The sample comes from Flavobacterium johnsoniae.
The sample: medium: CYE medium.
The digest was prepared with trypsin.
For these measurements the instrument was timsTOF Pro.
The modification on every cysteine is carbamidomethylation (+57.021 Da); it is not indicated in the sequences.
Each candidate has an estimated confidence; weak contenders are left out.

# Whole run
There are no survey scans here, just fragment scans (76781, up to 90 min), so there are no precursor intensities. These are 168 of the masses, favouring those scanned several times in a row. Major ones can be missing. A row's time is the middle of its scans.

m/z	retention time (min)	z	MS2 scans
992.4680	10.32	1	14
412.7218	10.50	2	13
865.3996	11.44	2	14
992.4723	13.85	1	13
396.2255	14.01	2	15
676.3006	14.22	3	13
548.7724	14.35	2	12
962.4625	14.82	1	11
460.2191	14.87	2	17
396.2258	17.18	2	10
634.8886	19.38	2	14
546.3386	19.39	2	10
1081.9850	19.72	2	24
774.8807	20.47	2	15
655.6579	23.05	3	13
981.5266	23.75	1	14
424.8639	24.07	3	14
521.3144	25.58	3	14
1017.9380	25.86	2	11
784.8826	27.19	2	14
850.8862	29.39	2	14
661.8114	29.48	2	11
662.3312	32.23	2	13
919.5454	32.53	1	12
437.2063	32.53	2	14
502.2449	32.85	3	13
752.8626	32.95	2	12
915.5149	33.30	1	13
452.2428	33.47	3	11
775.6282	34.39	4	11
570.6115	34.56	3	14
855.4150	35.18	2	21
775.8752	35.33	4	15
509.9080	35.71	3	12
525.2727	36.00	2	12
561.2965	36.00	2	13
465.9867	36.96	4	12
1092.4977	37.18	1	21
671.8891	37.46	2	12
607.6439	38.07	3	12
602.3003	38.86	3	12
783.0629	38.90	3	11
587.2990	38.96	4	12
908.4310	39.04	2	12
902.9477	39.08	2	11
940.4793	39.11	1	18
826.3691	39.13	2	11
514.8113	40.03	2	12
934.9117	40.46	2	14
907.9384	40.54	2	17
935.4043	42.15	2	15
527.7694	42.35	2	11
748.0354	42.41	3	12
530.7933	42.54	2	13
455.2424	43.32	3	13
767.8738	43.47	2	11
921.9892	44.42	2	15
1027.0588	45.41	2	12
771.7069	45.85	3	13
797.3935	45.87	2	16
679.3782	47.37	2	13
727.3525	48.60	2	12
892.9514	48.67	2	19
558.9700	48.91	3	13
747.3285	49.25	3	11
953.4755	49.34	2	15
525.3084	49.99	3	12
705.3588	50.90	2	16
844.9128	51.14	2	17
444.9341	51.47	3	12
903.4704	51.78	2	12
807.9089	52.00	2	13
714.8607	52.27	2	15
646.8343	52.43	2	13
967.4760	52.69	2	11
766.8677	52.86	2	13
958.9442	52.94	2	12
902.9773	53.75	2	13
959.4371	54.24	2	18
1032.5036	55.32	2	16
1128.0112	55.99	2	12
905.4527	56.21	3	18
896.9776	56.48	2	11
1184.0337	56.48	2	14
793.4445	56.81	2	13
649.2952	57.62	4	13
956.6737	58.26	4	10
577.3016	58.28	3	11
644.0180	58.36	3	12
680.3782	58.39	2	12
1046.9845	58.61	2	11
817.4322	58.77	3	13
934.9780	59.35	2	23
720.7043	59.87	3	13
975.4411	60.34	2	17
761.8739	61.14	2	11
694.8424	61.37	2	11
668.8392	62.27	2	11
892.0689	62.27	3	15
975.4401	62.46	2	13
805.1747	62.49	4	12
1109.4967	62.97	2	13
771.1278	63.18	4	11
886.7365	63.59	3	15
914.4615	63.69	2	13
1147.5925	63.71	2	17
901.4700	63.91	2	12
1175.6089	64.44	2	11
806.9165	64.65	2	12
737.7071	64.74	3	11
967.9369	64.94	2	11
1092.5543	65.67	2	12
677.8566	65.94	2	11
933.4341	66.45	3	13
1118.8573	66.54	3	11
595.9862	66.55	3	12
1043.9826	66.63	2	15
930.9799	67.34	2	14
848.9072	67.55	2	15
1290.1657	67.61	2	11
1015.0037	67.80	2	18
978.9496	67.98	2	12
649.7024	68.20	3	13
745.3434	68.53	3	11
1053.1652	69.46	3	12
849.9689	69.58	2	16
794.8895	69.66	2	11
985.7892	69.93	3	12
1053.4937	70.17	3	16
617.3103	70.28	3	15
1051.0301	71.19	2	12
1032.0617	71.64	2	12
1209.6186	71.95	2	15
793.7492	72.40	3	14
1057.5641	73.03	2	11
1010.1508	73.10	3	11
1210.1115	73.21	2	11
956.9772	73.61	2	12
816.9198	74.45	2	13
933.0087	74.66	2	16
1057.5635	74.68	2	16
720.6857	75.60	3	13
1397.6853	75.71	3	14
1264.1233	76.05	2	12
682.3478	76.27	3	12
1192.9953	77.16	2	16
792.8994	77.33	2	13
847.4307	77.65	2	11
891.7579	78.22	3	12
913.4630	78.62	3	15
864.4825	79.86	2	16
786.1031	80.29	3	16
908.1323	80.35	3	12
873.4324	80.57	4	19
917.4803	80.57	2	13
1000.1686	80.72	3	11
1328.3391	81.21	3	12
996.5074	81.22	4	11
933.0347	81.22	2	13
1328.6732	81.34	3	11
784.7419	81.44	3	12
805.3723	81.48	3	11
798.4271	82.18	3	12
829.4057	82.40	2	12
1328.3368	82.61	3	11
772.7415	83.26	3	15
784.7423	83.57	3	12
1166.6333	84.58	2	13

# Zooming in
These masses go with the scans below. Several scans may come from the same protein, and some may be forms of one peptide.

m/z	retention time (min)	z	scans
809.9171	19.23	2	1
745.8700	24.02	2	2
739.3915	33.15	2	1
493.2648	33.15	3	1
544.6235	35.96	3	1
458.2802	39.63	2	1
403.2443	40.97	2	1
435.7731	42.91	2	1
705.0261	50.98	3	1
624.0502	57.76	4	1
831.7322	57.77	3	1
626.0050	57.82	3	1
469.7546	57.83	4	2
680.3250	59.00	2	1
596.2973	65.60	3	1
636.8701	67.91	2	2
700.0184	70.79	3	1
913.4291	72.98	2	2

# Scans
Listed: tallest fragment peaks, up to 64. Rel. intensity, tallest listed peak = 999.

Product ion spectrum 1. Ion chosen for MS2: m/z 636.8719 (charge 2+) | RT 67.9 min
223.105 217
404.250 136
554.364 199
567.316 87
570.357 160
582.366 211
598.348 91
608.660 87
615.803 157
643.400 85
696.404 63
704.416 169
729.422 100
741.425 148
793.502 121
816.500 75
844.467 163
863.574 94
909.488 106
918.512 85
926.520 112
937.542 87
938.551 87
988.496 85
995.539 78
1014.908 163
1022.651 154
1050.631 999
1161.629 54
Identified fragments: 223.105 is y2 +FG, 918.512 is y9, 793.502 is b8, 937.542 is b10 +SG, 1050.631 is b11 +L, 938.551 is b10 M+1
Sequence: IGIANKPVSGLFG
Conf.: 0.90
From: Twin-arginine translocation pathway signal sequence domain protein (Fjoh_0518, A5FML7)

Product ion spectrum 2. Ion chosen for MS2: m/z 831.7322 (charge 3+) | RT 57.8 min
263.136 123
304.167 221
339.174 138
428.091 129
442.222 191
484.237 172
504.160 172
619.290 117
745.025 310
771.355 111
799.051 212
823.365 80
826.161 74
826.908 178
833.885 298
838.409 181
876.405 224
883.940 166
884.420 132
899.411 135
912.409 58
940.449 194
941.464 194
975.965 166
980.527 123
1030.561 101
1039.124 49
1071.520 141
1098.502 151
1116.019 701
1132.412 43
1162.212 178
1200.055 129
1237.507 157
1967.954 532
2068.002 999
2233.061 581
Identified fragments: 304.167 is y2 +ER, 980.527 is y8, 826.908 is y14^2, 940.449 is y16^2 +LN, 2068.002 is y18 +TS, 1116.019 is y19^2 +Y, 263.136 is b2 +VY
Sequence: VYYTSLNGFDTHDNQLAIHER
Conf.: 0.90
From: Twin-arginine translocation pathway signal sequence domain protein (Fjoh_0518, A5FML7)

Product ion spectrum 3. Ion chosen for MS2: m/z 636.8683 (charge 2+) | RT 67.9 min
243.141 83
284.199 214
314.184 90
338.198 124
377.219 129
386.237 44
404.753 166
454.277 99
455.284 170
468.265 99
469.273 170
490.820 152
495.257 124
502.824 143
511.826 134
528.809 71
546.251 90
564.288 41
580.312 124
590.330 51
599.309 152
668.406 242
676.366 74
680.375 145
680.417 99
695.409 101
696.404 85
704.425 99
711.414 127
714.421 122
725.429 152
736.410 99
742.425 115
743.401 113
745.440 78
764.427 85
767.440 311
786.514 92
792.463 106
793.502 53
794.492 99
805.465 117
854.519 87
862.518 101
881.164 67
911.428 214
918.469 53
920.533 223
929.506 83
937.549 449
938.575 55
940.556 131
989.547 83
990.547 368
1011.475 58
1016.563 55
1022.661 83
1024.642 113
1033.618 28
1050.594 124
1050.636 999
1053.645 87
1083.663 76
Same precursor as scan 1 and at about the same time. The peaks in common include that scan's b8, b10 and b11.
Identified fragments: 676.366 is y7, 989.547 is y10 +ANK, 284.199 is b3 +IGI, 469.273 is b5 +AN, 793.502 is b8 +KPV, 937.549 is b10 +SG, 1050.636 is b11 +L, 862.518 is b9-H2O, 920.533 is b10-NH3, 1033.618 is b11-NH3, 314.184 is int. ANK
Sequence: IGIANKPVSGLFG
Conf.: 0.99
From: Twin-arginine translocation pathway signal sequence domain protein (Fjoh_0518, A5FML7)

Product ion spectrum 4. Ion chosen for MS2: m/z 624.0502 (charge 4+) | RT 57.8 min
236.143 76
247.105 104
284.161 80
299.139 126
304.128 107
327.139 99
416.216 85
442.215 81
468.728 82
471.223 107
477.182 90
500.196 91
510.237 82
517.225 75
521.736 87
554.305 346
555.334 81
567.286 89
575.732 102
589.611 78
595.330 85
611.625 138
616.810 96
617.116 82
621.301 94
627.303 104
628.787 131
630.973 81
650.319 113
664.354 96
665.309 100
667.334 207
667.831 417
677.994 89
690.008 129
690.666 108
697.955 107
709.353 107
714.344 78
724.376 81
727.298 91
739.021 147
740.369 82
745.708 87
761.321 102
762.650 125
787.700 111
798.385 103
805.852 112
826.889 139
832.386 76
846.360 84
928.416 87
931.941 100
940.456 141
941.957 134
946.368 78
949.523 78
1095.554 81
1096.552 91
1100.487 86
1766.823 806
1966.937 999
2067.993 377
Same neutral mass as scan 2, in a different charge state and at about the same time. Shared peaks include scan 2's y14^2, y16^2 and y18.
Identified fragments: 554.305 is y4, 1095.554 is y9, 616.810 is y10^2 +H, 667.334 is y11^2 +T, 798.385 is y13^2 +FD, 826.889 is y14^2 +G, 1766.823 is y15 +N, 589.611 is y15^3, 940.456 is y16^2 +L, 627.303 is y16^3, 1966.937 is y17 +S, 2067.993 is y18 +T, 931.941 is y16-NH3^2, 709.353 is b6-H2O, 416.216 is int. TSLN, 471.223 is int. DNQL, 1096.552 is y9 M+1
Sequence: VYYTSLNGFDTHDNQLAIHER
Conf.: 0.99
From: Twin-arginine translocation pathway signal sequence domain protein (Fjoh_0518, A5FML7)

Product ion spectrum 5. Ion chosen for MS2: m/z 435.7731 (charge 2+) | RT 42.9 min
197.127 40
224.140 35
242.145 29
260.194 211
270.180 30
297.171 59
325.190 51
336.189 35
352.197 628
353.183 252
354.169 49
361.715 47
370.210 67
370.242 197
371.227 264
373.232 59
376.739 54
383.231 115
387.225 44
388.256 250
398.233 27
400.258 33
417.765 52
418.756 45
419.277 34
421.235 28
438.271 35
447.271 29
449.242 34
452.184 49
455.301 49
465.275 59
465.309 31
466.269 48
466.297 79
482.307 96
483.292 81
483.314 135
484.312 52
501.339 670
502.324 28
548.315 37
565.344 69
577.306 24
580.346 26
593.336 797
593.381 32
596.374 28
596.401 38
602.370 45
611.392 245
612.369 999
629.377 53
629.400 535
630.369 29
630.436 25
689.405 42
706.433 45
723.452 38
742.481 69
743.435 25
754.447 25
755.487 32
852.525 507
Identified fragments: 260.194 is y2 +LK, 388.256 is y3 +Q, 501.339 is y4 +L, 629.400 is y5 +Q, 742.481 is y6 +I, 370.210 is b3 +QIQ, 483.292 is b4 +L, 370.242 is y3-H2O, 371.227 is y3-NH3, 484.312 is y4-NH3, 612.369 is y5-NH3, 224.140 is b2-H2O, 352.197 is b3-H2O, 353.183 is b3-NH3, 466.269 is b4-NH3, 593.336 is b5-H2O, 455.301 is a4
Sequence: QIQLQLK
Conf.: 0.95
From: Protein BatD (Fjoh_0718, A5FM10)

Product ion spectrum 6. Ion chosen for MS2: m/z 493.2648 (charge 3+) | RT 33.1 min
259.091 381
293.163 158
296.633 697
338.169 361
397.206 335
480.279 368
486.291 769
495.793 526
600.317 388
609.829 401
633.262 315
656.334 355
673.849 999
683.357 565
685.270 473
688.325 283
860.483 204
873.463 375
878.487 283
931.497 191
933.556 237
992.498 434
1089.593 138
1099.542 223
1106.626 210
Identified fragments: 486.291 is y4, 878.487 is y7 +YKT, 1106.626 is y9 +EV, 992.498 is b8, 860.483 is y7-H2O, 480.279 is y8-H2O^2, 1089.593 is y9-NH3, 673.849 is y11-H2O^2
Sequence: IEEEVYKTPIEK
Conf.: 0.90
From: Protein BatD (Fjoh_0718, A5FM10)

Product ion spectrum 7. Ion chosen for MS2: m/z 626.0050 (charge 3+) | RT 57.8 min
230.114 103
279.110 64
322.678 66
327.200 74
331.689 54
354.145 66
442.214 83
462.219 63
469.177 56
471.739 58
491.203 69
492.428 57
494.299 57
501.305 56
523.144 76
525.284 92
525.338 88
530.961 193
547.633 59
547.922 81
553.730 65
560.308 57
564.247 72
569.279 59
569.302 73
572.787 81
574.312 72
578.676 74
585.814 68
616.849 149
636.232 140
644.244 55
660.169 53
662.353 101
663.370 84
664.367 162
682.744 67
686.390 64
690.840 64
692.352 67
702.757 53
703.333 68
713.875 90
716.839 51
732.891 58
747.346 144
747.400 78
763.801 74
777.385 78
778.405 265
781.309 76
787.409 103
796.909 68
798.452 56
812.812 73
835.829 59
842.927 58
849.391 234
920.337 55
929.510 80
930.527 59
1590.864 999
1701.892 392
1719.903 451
Identified fragments: 662.353 is y5, 331.689 is y5^2, 777.385 is y6 +D, 560.308 is y9^2 +TIK, 616.849 is y10^2 +I, 747.400 is y12^2 +NF, 1590.864 is y13 +P, 530.961 is y13^3, 1719.903 is y14 +E, 713.875 is b13^2, 322.678 is y5-H2O^2, 787.409 is y13-NH3^2, 1701.892 is y14-H2O
Sequence: GVEPNFITIKDPDRFK
Conf.: 0.99
From: Twin-arginine translocation pathway signal sequence domain protein (Fjoh_0518, A5FML7)

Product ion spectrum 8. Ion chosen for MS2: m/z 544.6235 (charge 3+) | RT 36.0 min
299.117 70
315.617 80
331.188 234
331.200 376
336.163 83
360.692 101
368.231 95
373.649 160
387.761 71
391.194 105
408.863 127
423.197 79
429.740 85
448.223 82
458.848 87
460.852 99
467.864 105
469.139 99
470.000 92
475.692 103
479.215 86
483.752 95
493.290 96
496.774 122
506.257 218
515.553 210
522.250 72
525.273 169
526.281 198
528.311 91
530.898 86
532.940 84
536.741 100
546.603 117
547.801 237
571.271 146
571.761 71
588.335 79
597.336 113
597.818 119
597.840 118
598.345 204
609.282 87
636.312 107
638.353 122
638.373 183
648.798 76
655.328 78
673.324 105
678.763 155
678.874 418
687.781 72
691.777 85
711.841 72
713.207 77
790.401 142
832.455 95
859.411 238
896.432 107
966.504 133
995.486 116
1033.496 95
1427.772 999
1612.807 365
Identified fragments: 331.200 is y3 +PSK, 525.273 is y5 +GH, 638.353 is y6 +I, 966.504 is y9 +DNV, 483.752 is y9^2, 547.801 is y10^2 +K, 597.336 is y11^2 +V, 678.874 is y12^2 +Y, 1427.772 is y13 +A, 391.194 is b7^2, 448.223 is b8^2 +N, 588.335 is y11-H2O^2, 597.840 is y11^2 M+1
Sequence: GFAYVKDNVIGHPSK
Conf.: 0.99
From: Protein BatD (Fjoh_0718, A5FM10)

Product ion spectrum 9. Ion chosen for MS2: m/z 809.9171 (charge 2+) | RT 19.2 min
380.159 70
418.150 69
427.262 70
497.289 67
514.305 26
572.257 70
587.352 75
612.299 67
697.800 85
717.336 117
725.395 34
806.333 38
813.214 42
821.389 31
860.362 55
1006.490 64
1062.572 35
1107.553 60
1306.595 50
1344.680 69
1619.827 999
Identified fragments: 1306.595 is y12, 427.262 is b4, 514.305 is b5 +S, 1344.680 is b13
Sequence: KIANSVTEGSDEIQK
Conf.: 0.90
From: Twin-arginine translocation pathway signal sequence domain protein (Fjoh_0518, A5FML7)

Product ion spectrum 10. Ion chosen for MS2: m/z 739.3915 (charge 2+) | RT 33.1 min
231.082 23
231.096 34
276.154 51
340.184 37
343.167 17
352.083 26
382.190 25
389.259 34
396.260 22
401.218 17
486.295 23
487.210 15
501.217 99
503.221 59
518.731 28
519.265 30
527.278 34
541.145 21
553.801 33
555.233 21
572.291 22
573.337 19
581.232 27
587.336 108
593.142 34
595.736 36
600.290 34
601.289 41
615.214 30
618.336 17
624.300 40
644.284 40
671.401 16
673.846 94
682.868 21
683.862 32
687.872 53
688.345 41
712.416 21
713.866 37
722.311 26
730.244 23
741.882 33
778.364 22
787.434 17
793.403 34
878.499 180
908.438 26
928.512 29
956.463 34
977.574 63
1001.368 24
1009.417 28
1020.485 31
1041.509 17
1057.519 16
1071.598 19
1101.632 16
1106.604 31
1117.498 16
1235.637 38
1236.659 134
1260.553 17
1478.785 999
Same neutral mass as scan 6, in a different charge state and at about the same time. Shared peaks include scan 6's y4, y7 and y9.
Identified fragments: 276.154 is y2 +EK, 486.295 is y4 +PI, 587.336 is y5 +T, 878.499 is y7 +YK, 977.574 is y8 +V, 1106.604 is y9 +E, 553.801 is y9^2, 1235.637 is y10 +E, 618.336 is y10^2, 501.217 is b4, 600.290 is b5 +V, 673.846 is y11-H2O^2, 572.291 is a5, 340.184 is int. PIE
Sequence: IEEEVYKTPIEK
Conf.: 0.99
From: Protein BatD (Fjoh_0718, A5FM10)

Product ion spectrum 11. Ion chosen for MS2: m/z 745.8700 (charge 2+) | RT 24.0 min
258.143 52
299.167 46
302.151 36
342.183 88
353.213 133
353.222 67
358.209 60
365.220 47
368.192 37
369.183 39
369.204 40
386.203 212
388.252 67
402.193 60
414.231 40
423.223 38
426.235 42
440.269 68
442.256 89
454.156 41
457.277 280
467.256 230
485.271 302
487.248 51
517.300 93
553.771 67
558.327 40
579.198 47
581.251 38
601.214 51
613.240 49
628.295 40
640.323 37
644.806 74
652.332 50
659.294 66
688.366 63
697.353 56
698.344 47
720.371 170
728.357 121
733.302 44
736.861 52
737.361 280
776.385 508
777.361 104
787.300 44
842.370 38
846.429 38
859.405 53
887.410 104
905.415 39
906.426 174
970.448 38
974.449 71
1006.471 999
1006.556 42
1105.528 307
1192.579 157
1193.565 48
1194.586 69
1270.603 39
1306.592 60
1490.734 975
Relative to scan 9, the neutral mass is about 128.09 Da lighter. Recurring here: that scan's y12. Shifted by that mass: that scan's b4 to 299.167 (b3 here), b5 to 386.203 (b4 here).
Identified fragments: 388.252 is y3 +IQK, 517.300 is y4 +E, 776.385 is y7 +GSD, 905.415 is y8 +E, 1006.471 is y9 +T, 1105.528 is y10 +V, 1192.579 is y11 +S, 1306.592 is y12 +N, 299.167 is b3 +IAN, 386.203 is b4 +S, 485.271 is b5 +V, 859.405 is b9, 974.449 is b10 +D, 258.143 is y2-NH3, 887.410 is y8-H2O, 644.806 is y12-H2O^2, 368.192 is b4-H2O, 369.183 is b4-NH3, 467.256 is b5-H2O, 697.353 is b7-H2O, 698.344 is b7-NH3, 358.209 is a4, 457.277 is a5, 736.861 is prec-H2O^2, 737.361 is prec-NH3^2, 1490.734 is prec
Sequence: IANSVTEGSDEIQK
Conf.: 0.99
From: Twin-arginine translocation pathway signal sequence domain protein (Fjoh_0518, A5FML7)

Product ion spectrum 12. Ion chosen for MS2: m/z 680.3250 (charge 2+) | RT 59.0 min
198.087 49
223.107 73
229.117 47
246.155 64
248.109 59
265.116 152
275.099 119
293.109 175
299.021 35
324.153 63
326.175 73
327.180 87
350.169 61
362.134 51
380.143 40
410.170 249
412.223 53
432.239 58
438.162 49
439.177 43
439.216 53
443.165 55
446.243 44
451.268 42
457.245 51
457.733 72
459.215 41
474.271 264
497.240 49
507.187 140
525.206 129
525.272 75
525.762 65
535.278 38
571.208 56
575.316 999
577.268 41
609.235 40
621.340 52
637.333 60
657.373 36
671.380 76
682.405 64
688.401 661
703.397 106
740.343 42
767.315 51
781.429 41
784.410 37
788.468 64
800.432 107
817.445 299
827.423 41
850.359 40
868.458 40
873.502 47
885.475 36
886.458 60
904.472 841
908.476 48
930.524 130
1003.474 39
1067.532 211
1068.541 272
Identified fragments: 246.155 is y2 +AR, 474.271 is y4 +DI, 575.316 is y5 +T, 688.401 is y6 +L, 817.445 is y7 +E, 904.472 is y8 +S, 1067.532 is y9 +Y, 293.109 is b2 +EY, 457.245 is y4-NH3, 671.380 is y6-NH3, 886.458 is y8-H2O, 525.272 is y9-H2O^2, 525.762 is y9-NH3^2, 275.099 is b2-H2O, 438.162 is b3-H2O, 525.206 is b4-H2O, 767.315 is b6-H2O, 265.116 is a2, 229.117 is int. DI, 362.134 is int. YSE-H2O, 380.143 is int. YSE, 1068.541 is y9 M+1
Sequence: EYYSELTDIAR
Conf.: 0.99
From: Protein BatD (Fjoh_0718, A5FM10)

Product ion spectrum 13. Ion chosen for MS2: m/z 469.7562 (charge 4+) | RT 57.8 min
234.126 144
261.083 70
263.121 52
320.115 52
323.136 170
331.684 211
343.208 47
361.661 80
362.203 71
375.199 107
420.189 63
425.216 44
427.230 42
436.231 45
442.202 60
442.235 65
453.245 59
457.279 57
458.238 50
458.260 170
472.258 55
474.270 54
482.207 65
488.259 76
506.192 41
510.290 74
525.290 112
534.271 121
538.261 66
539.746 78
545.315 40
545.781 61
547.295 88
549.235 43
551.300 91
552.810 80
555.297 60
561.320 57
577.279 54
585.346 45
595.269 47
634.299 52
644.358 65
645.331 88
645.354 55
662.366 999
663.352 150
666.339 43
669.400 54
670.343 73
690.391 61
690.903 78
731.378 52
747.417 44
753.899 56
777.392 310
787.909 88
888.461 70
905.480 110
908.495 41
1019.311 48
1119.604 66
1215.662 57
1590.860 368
The same neutral mass as scan 7, in a different charge state and at about the same time. Shared peaks include scan 7's y5, y5^2, y6, y12^2 and y13.
Identified fragments: 662.366 is y5, 331.684 is y5^2, 777.392 is y6 +D, 905.480 is y7 +K, 453.245 is y7^2, 1119.604 is y9 +TI, 690.391 is y11^2 +FI, 747.417 is y12^2 +N, 1590.860 is y13 +P, 547.295 is y4-H2O, 644.358 is y5-H2O, 645.331 is y5-NH3, 888.461 is y7-NH3, 551.300 is y9-H2O^2, 1215.662 is y10-NH3, 375.199 is int. NFI, 458.260 is int. TIKD, 472.258 is int. PNFI
Sequence: GVEPNFITIKDPDRFK
Conf.: 0.90
From: Twin-arginine translocation pathway signal sequence domain protein (Fjoh_0518, A5FML7)

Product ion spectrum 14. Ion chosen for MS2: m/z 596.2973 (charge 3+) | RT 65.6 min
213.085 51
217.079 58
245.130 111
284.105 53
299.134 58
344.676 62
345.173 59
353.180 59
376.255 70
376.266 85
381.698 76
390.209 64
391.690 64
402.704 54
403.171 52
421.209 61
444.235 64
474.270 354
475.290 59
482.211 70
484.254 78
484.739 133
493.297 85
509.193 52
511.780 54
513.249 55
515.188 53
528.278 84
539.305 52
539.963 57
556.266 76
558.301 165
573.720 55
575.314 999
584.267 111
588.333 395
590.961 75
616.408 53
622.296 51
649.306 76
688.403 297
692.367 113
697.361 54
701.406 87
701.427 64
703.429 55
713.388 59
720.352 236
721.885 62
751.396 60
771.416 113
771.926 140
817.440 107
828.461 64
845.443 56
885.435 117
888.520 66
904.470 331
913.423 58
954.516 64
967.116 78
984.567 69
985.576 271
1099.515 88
Compared with scan 12, this peptide measures about 427.23 Da heavier. The peaks in common include that scan's y4, y5, y6, y7 and y8. Shifted by that mass: scan 12's b2 to 720.352 (b6 here).
Identified fragments: 474.270 is y4, 575.314 is y5 +T, 688.403 is y6 +L, 817.440 is y7 +E, 904.470 is y8 +S, 720.352 is b6, 1099.515 is b9 +YSE, 444.235 is y8-NH3^2, 421.209 is int. KEY, 584.267 is int. KEYY
Sequence: GEIKEYYSELTDIAR
Conf.: 0.90
From: Protein BatD (Fjoh_0718, A5FM10)

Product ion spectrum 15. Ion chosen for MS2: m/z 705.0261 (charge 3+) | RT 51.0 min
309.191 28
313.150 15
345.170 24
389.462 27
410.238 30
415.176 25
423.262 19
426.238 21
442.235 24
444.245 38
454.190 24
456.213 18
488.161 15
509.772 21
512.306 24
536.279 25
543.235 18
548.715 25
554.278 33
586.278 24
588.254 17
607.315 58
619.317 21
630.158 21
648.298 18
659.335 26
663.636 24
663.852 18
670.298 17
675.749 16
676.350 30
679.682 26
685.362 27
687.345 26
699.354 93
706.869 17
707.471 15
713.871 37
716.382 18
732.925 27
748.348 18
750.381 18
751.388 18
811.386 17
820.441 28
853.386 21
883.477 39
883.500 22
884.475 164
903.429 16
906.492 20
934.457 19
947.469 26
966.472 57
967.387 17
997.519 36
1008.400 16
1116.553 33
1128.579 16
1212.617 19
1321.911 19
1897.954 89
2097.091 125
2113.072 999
Identified fragments: 536.279 is y4, 883.477 is y7 +PHL, 442.235 is y7^2, 997.519 is y8 +N, 1212.617 is y10 +SQ, 713.871 is y12^2 +TL, 820.441 is y14^2 +NV, 1897.954 is y16 +EE, 345.170 is b3 +SKE, 588.254 is b5 +EN, 1116.553 is b10, 554.278 is y9-H2O^2, 456.213 is b4-H2O, 670.298 is b6-NH3, 699.354 is prec-NH3^3, 2113.072 is prec
Sequence: SKEENVTLSQNPHLDFVR
Conf.: 0.99
From: Twin-arginine translocation pathway signal sequence domain protein (Fjoh_0518, A5FML7)

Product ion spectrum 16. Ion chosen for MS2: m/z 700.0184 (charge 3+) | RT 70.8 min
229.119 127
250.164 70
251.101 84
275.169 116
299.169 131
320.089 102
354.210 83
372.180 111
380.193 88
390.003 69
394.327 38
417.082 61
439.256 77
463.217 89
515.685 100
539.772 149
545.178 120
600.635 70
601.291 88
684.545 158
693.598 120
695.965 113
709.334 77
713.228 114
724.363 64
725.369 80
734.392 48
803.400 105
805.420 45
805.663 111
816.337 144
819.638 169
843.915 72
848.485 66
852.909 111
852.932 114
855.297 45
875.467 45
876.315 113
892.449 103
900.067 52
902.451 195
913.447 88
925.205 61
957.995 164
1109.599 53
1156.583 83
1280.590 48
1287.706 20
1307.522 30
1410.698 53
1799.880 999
Identified fragments: 275.169 is y2 +QK, 803.400 is y6, 1280.590 is y10, 709.334 is y11^2 +H, 1799.880 is y15, 299.169 is b3 +ANL
Sequence: ANLPTALHTNFDWNIDQK
Conf.: 0.90
From: Hypothetical lipoprotein (Fjoh_2310, A5FHI9)

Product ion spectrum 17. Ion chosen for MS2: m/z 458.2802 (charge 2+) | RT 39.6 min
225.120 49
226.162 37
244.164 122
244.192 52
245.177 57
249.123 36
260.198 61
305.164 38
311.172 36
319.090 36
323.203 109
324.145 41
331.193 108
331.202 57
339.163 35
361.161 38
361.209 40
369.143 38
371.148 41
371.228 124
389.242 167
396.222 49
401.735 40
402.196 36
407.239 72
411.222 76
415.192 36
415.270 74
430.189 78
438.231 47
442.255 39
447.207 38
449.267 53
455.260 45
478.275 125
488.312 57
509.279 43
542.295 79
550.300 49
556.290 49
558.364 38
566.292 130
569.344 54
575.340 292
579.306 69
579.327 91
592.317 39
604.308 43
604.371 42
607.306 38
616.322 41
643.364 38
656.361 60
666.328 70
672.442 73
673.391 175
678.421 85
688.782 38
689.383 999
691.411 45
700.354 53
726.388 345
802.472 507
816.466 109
Identified fragments: 260.198 is y2 +LK, 389.242 is y3 +E, 488.312 is y4 +V, 575.340 is y5 +S, 689.383 is y6 +N, 802.472 is y7 +L, 401.735 is y7^2, 656.361 is b6, 371.228 is y3-H2O, 323.203 is b3-H2O, 411.222 is b4-NH3, 449.267 is prec-H2O^2
Sequence: ILNSVELK
Conf.: 0.99
From: Protein BatD (Fjoh_0718, A5FM10)

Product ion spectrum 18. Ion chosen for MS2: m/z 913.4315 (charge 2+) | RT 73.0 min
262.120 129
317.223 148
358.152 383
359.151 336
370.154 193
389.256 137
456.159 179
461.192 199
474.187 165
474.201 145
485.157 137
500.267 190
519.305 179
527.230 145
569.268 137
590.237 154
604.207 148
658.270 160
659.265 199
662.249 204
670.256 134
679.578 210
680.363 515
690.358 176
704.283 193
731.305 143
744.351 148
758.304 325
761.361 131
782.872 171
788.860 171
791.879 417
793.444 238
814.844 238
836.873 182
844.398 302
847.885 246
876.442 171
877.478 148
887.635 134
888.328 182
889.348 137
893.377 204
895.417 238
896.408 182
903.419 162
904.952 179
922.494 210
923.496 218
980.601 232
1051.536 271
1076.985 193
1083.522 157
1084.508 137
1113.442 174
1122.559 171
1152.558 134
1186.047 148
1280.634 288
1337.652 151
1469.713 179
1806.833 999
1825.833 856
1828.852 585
Identified fragments: nothing assigned
Sequence: none found
Several fragments fit a peptide of similar m/z: GWNMGGTAQELYEAGIK [z=2] - 358.152 is b3, 680.363 is y6, 704.283 is b7, 793.444 is y7, 922.494 is y8

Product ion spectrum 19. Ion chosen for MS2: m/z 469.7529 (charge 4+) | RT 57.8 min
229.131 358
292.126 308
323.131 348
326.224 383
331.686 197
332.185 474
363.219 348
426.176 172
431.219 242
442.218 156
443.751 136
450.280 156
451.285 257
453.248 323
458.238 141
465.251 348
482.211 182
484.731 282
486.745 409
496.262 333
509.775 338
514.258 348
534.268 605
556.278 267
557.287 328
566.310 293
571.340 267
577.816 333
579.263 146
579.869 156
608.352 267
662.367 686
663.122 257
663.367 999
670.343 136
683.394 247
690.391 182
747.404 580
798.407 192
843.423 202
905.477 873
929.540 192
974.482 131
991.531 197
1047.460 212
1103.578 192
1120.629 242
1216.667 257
Same neutral mass as scan 7, in a different charge state and at about the same time. The peaks in common include that scan's y5, y5^2 and y12^2.
Identified fragments: 450.280 is y3 +RFK, 662.367 is y5 +PD, 331.686 is y5^2, 905.477 is y7 +KD, 453.248 is y7^2, 690.391 is y11^2, 747.404 is y12^2 +N, 608.352 is y10-NH3^2, 465.251 is prec-H2O^4
Sequence: GVEPNFITIKDPDRFK
Conf.: 0.90
From: Twin-arginine translocation pathway signal sequence domain protein (Fjoh_0518, A5FML7)

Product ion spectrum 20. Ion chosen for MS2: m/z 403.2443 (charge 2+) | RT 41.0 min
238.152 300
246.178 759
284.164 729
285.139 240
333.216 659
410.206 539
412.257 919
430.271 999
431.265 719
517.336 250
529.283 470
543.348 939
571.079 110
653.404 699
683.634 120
Identified fragments: 246.178 is y2 +VK, 333.216 is y3 +S, 430.271 is y4 +P, 543.348 is y5 +I, 412.257 is y4-H2O
Sequence: YVIPSVK
Conf.: 0.85
Could also be: other (0.15)
From: Protein BatD (Fjoh_0718, A5FM10)

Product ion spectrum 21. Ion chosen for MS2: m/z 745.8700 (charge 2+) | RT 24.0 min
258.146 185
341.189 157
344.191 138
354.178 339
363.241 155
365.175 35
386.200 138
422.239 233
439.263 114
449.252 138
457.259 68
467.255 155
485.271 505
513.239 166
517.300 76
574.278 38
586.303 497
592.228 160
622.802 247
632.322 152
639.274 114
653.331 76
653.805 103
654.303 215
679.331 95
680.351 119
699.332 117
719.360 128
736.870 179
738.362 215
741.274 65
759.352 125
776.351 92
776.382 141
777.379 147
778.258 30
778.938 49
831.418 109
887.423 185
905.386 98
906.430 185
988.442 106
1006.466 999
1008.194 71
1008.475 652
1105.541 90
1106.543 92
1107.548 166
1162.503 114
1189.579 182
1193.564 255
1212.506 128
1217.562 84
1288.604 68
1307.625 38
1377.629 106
Same precursor as scan 11 and at about the same time. Shared peaks include that scan's b4, b5, y4, y7, y9 and y10.
Identified fragments: 517.300 is y4, 632.322 is y5 +D, 719.360 is y6 +S, 776.382 is y7 +G, 1006.466 is y9 +TE, 1105.541 is y10 +V, 653.805 is y12^2 +NS, 1377.629 is y13 +A, 386.200 is b4, 485.271 is b5 +V, 258.146 is y2-NH3, 759.352 is y7-NH3, 887.423 is y8-H2O, 988.442 is y9-H2O, 1288.604 is y12-H2O, 467.255 is b5-H2O, 736.870 is prec-H2O^2, 1106.543 is y10 M+1
Sequence: IANSVTEGSDEIQK
Conf.: 0.99
From: Twin-arginine translocation pathway signal sequence domain protein (Fjoh_0518, A5FML7)

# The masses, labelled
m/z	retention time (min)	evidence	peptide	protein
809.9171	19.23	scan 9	KIANSVTEGSDEIQK	Twin-arginine translocation pathway signal sequence domain protein (A5FML7)
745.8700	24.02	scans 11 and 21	IANSVTEGSDEIQK	Twin-arginine translocation pathway signal sequence domain protein (A5FML7)
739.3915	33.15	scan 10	IEEEVYKTPIEK	Protein BatD (A5FM10)
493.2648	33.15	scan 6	IEEEVYKTPIEK	Protein BatD (A5FM10)
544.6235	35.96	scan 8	GFAYVKDNVIGHPSK	Protein BatD (A5FM10)
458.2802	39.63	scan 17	ILNSVELK	Protein BatD (A5FM10)
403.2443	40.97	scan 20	YVIPSVK	Protein BatD (A5FM10)
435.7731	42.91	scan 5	QIQLQLK	Protein BatD (A5FM10)
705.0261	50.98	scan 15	SKEENVTLSQNPHLDFVR	Twin-arginine translocation pathway signal sequence domain protein (A5FML7)
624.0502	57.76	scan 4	VYYTSLNGFDTHDNQLAIHER	Twin-arginine translocation pathway signal sequence domain protein (A5FML7)
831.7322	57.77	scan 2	VYYTSLNGFDTHDNQLAIHER	Twin-arginine translocation pathway signal sequence domain protein (A5FML7)
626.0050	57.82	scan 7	GVEPNFITIKDPDRFK	Twin-arginine translocation pathway signal sequence domain protein (A5FML7)
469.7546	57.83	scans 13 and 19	GVEPNFITIKDPDRFK	Twin-arginine translocation pathway signal sequence domain protein (A5FML7)
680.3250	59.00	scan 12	EYYSELTDIAR	Protein BatD (A5FM10)
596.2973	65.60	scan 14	GEIKEYYSELTDIAR	Protein BatD (A5FM10)
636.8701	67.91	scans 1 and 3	IGIANKPVSGLFG	Twin-arginine translocation pathway signal sequence domain protein (A5FML7)
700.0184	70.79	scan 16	ANLPTALHTNFDWNIDQK	Hypothetical lipoprotein (A5FHI9)
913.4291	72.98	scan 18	no label	-

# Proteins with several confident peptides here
- Scans 1, 2, 3, 4, 7, 9, 11, 13, 15, 19 and 21: 6 peptides of Twin-arginine translocation pathway signal sequence domain protein (Fjoh_0518, A5FML7). These scans cover residues 168-183, 186-218, 253-273 and 376-388 of its 388 residues.
- Scans 5, 6, 8, 10, 12, 14, 17 and 20: 7 peptides of Protein BatD (Fjoh_0718, A5FM10). These scans cover residues 95-101, 175-186, 203-217, 320-326, 356-370 and 532-539 of its 543 residues.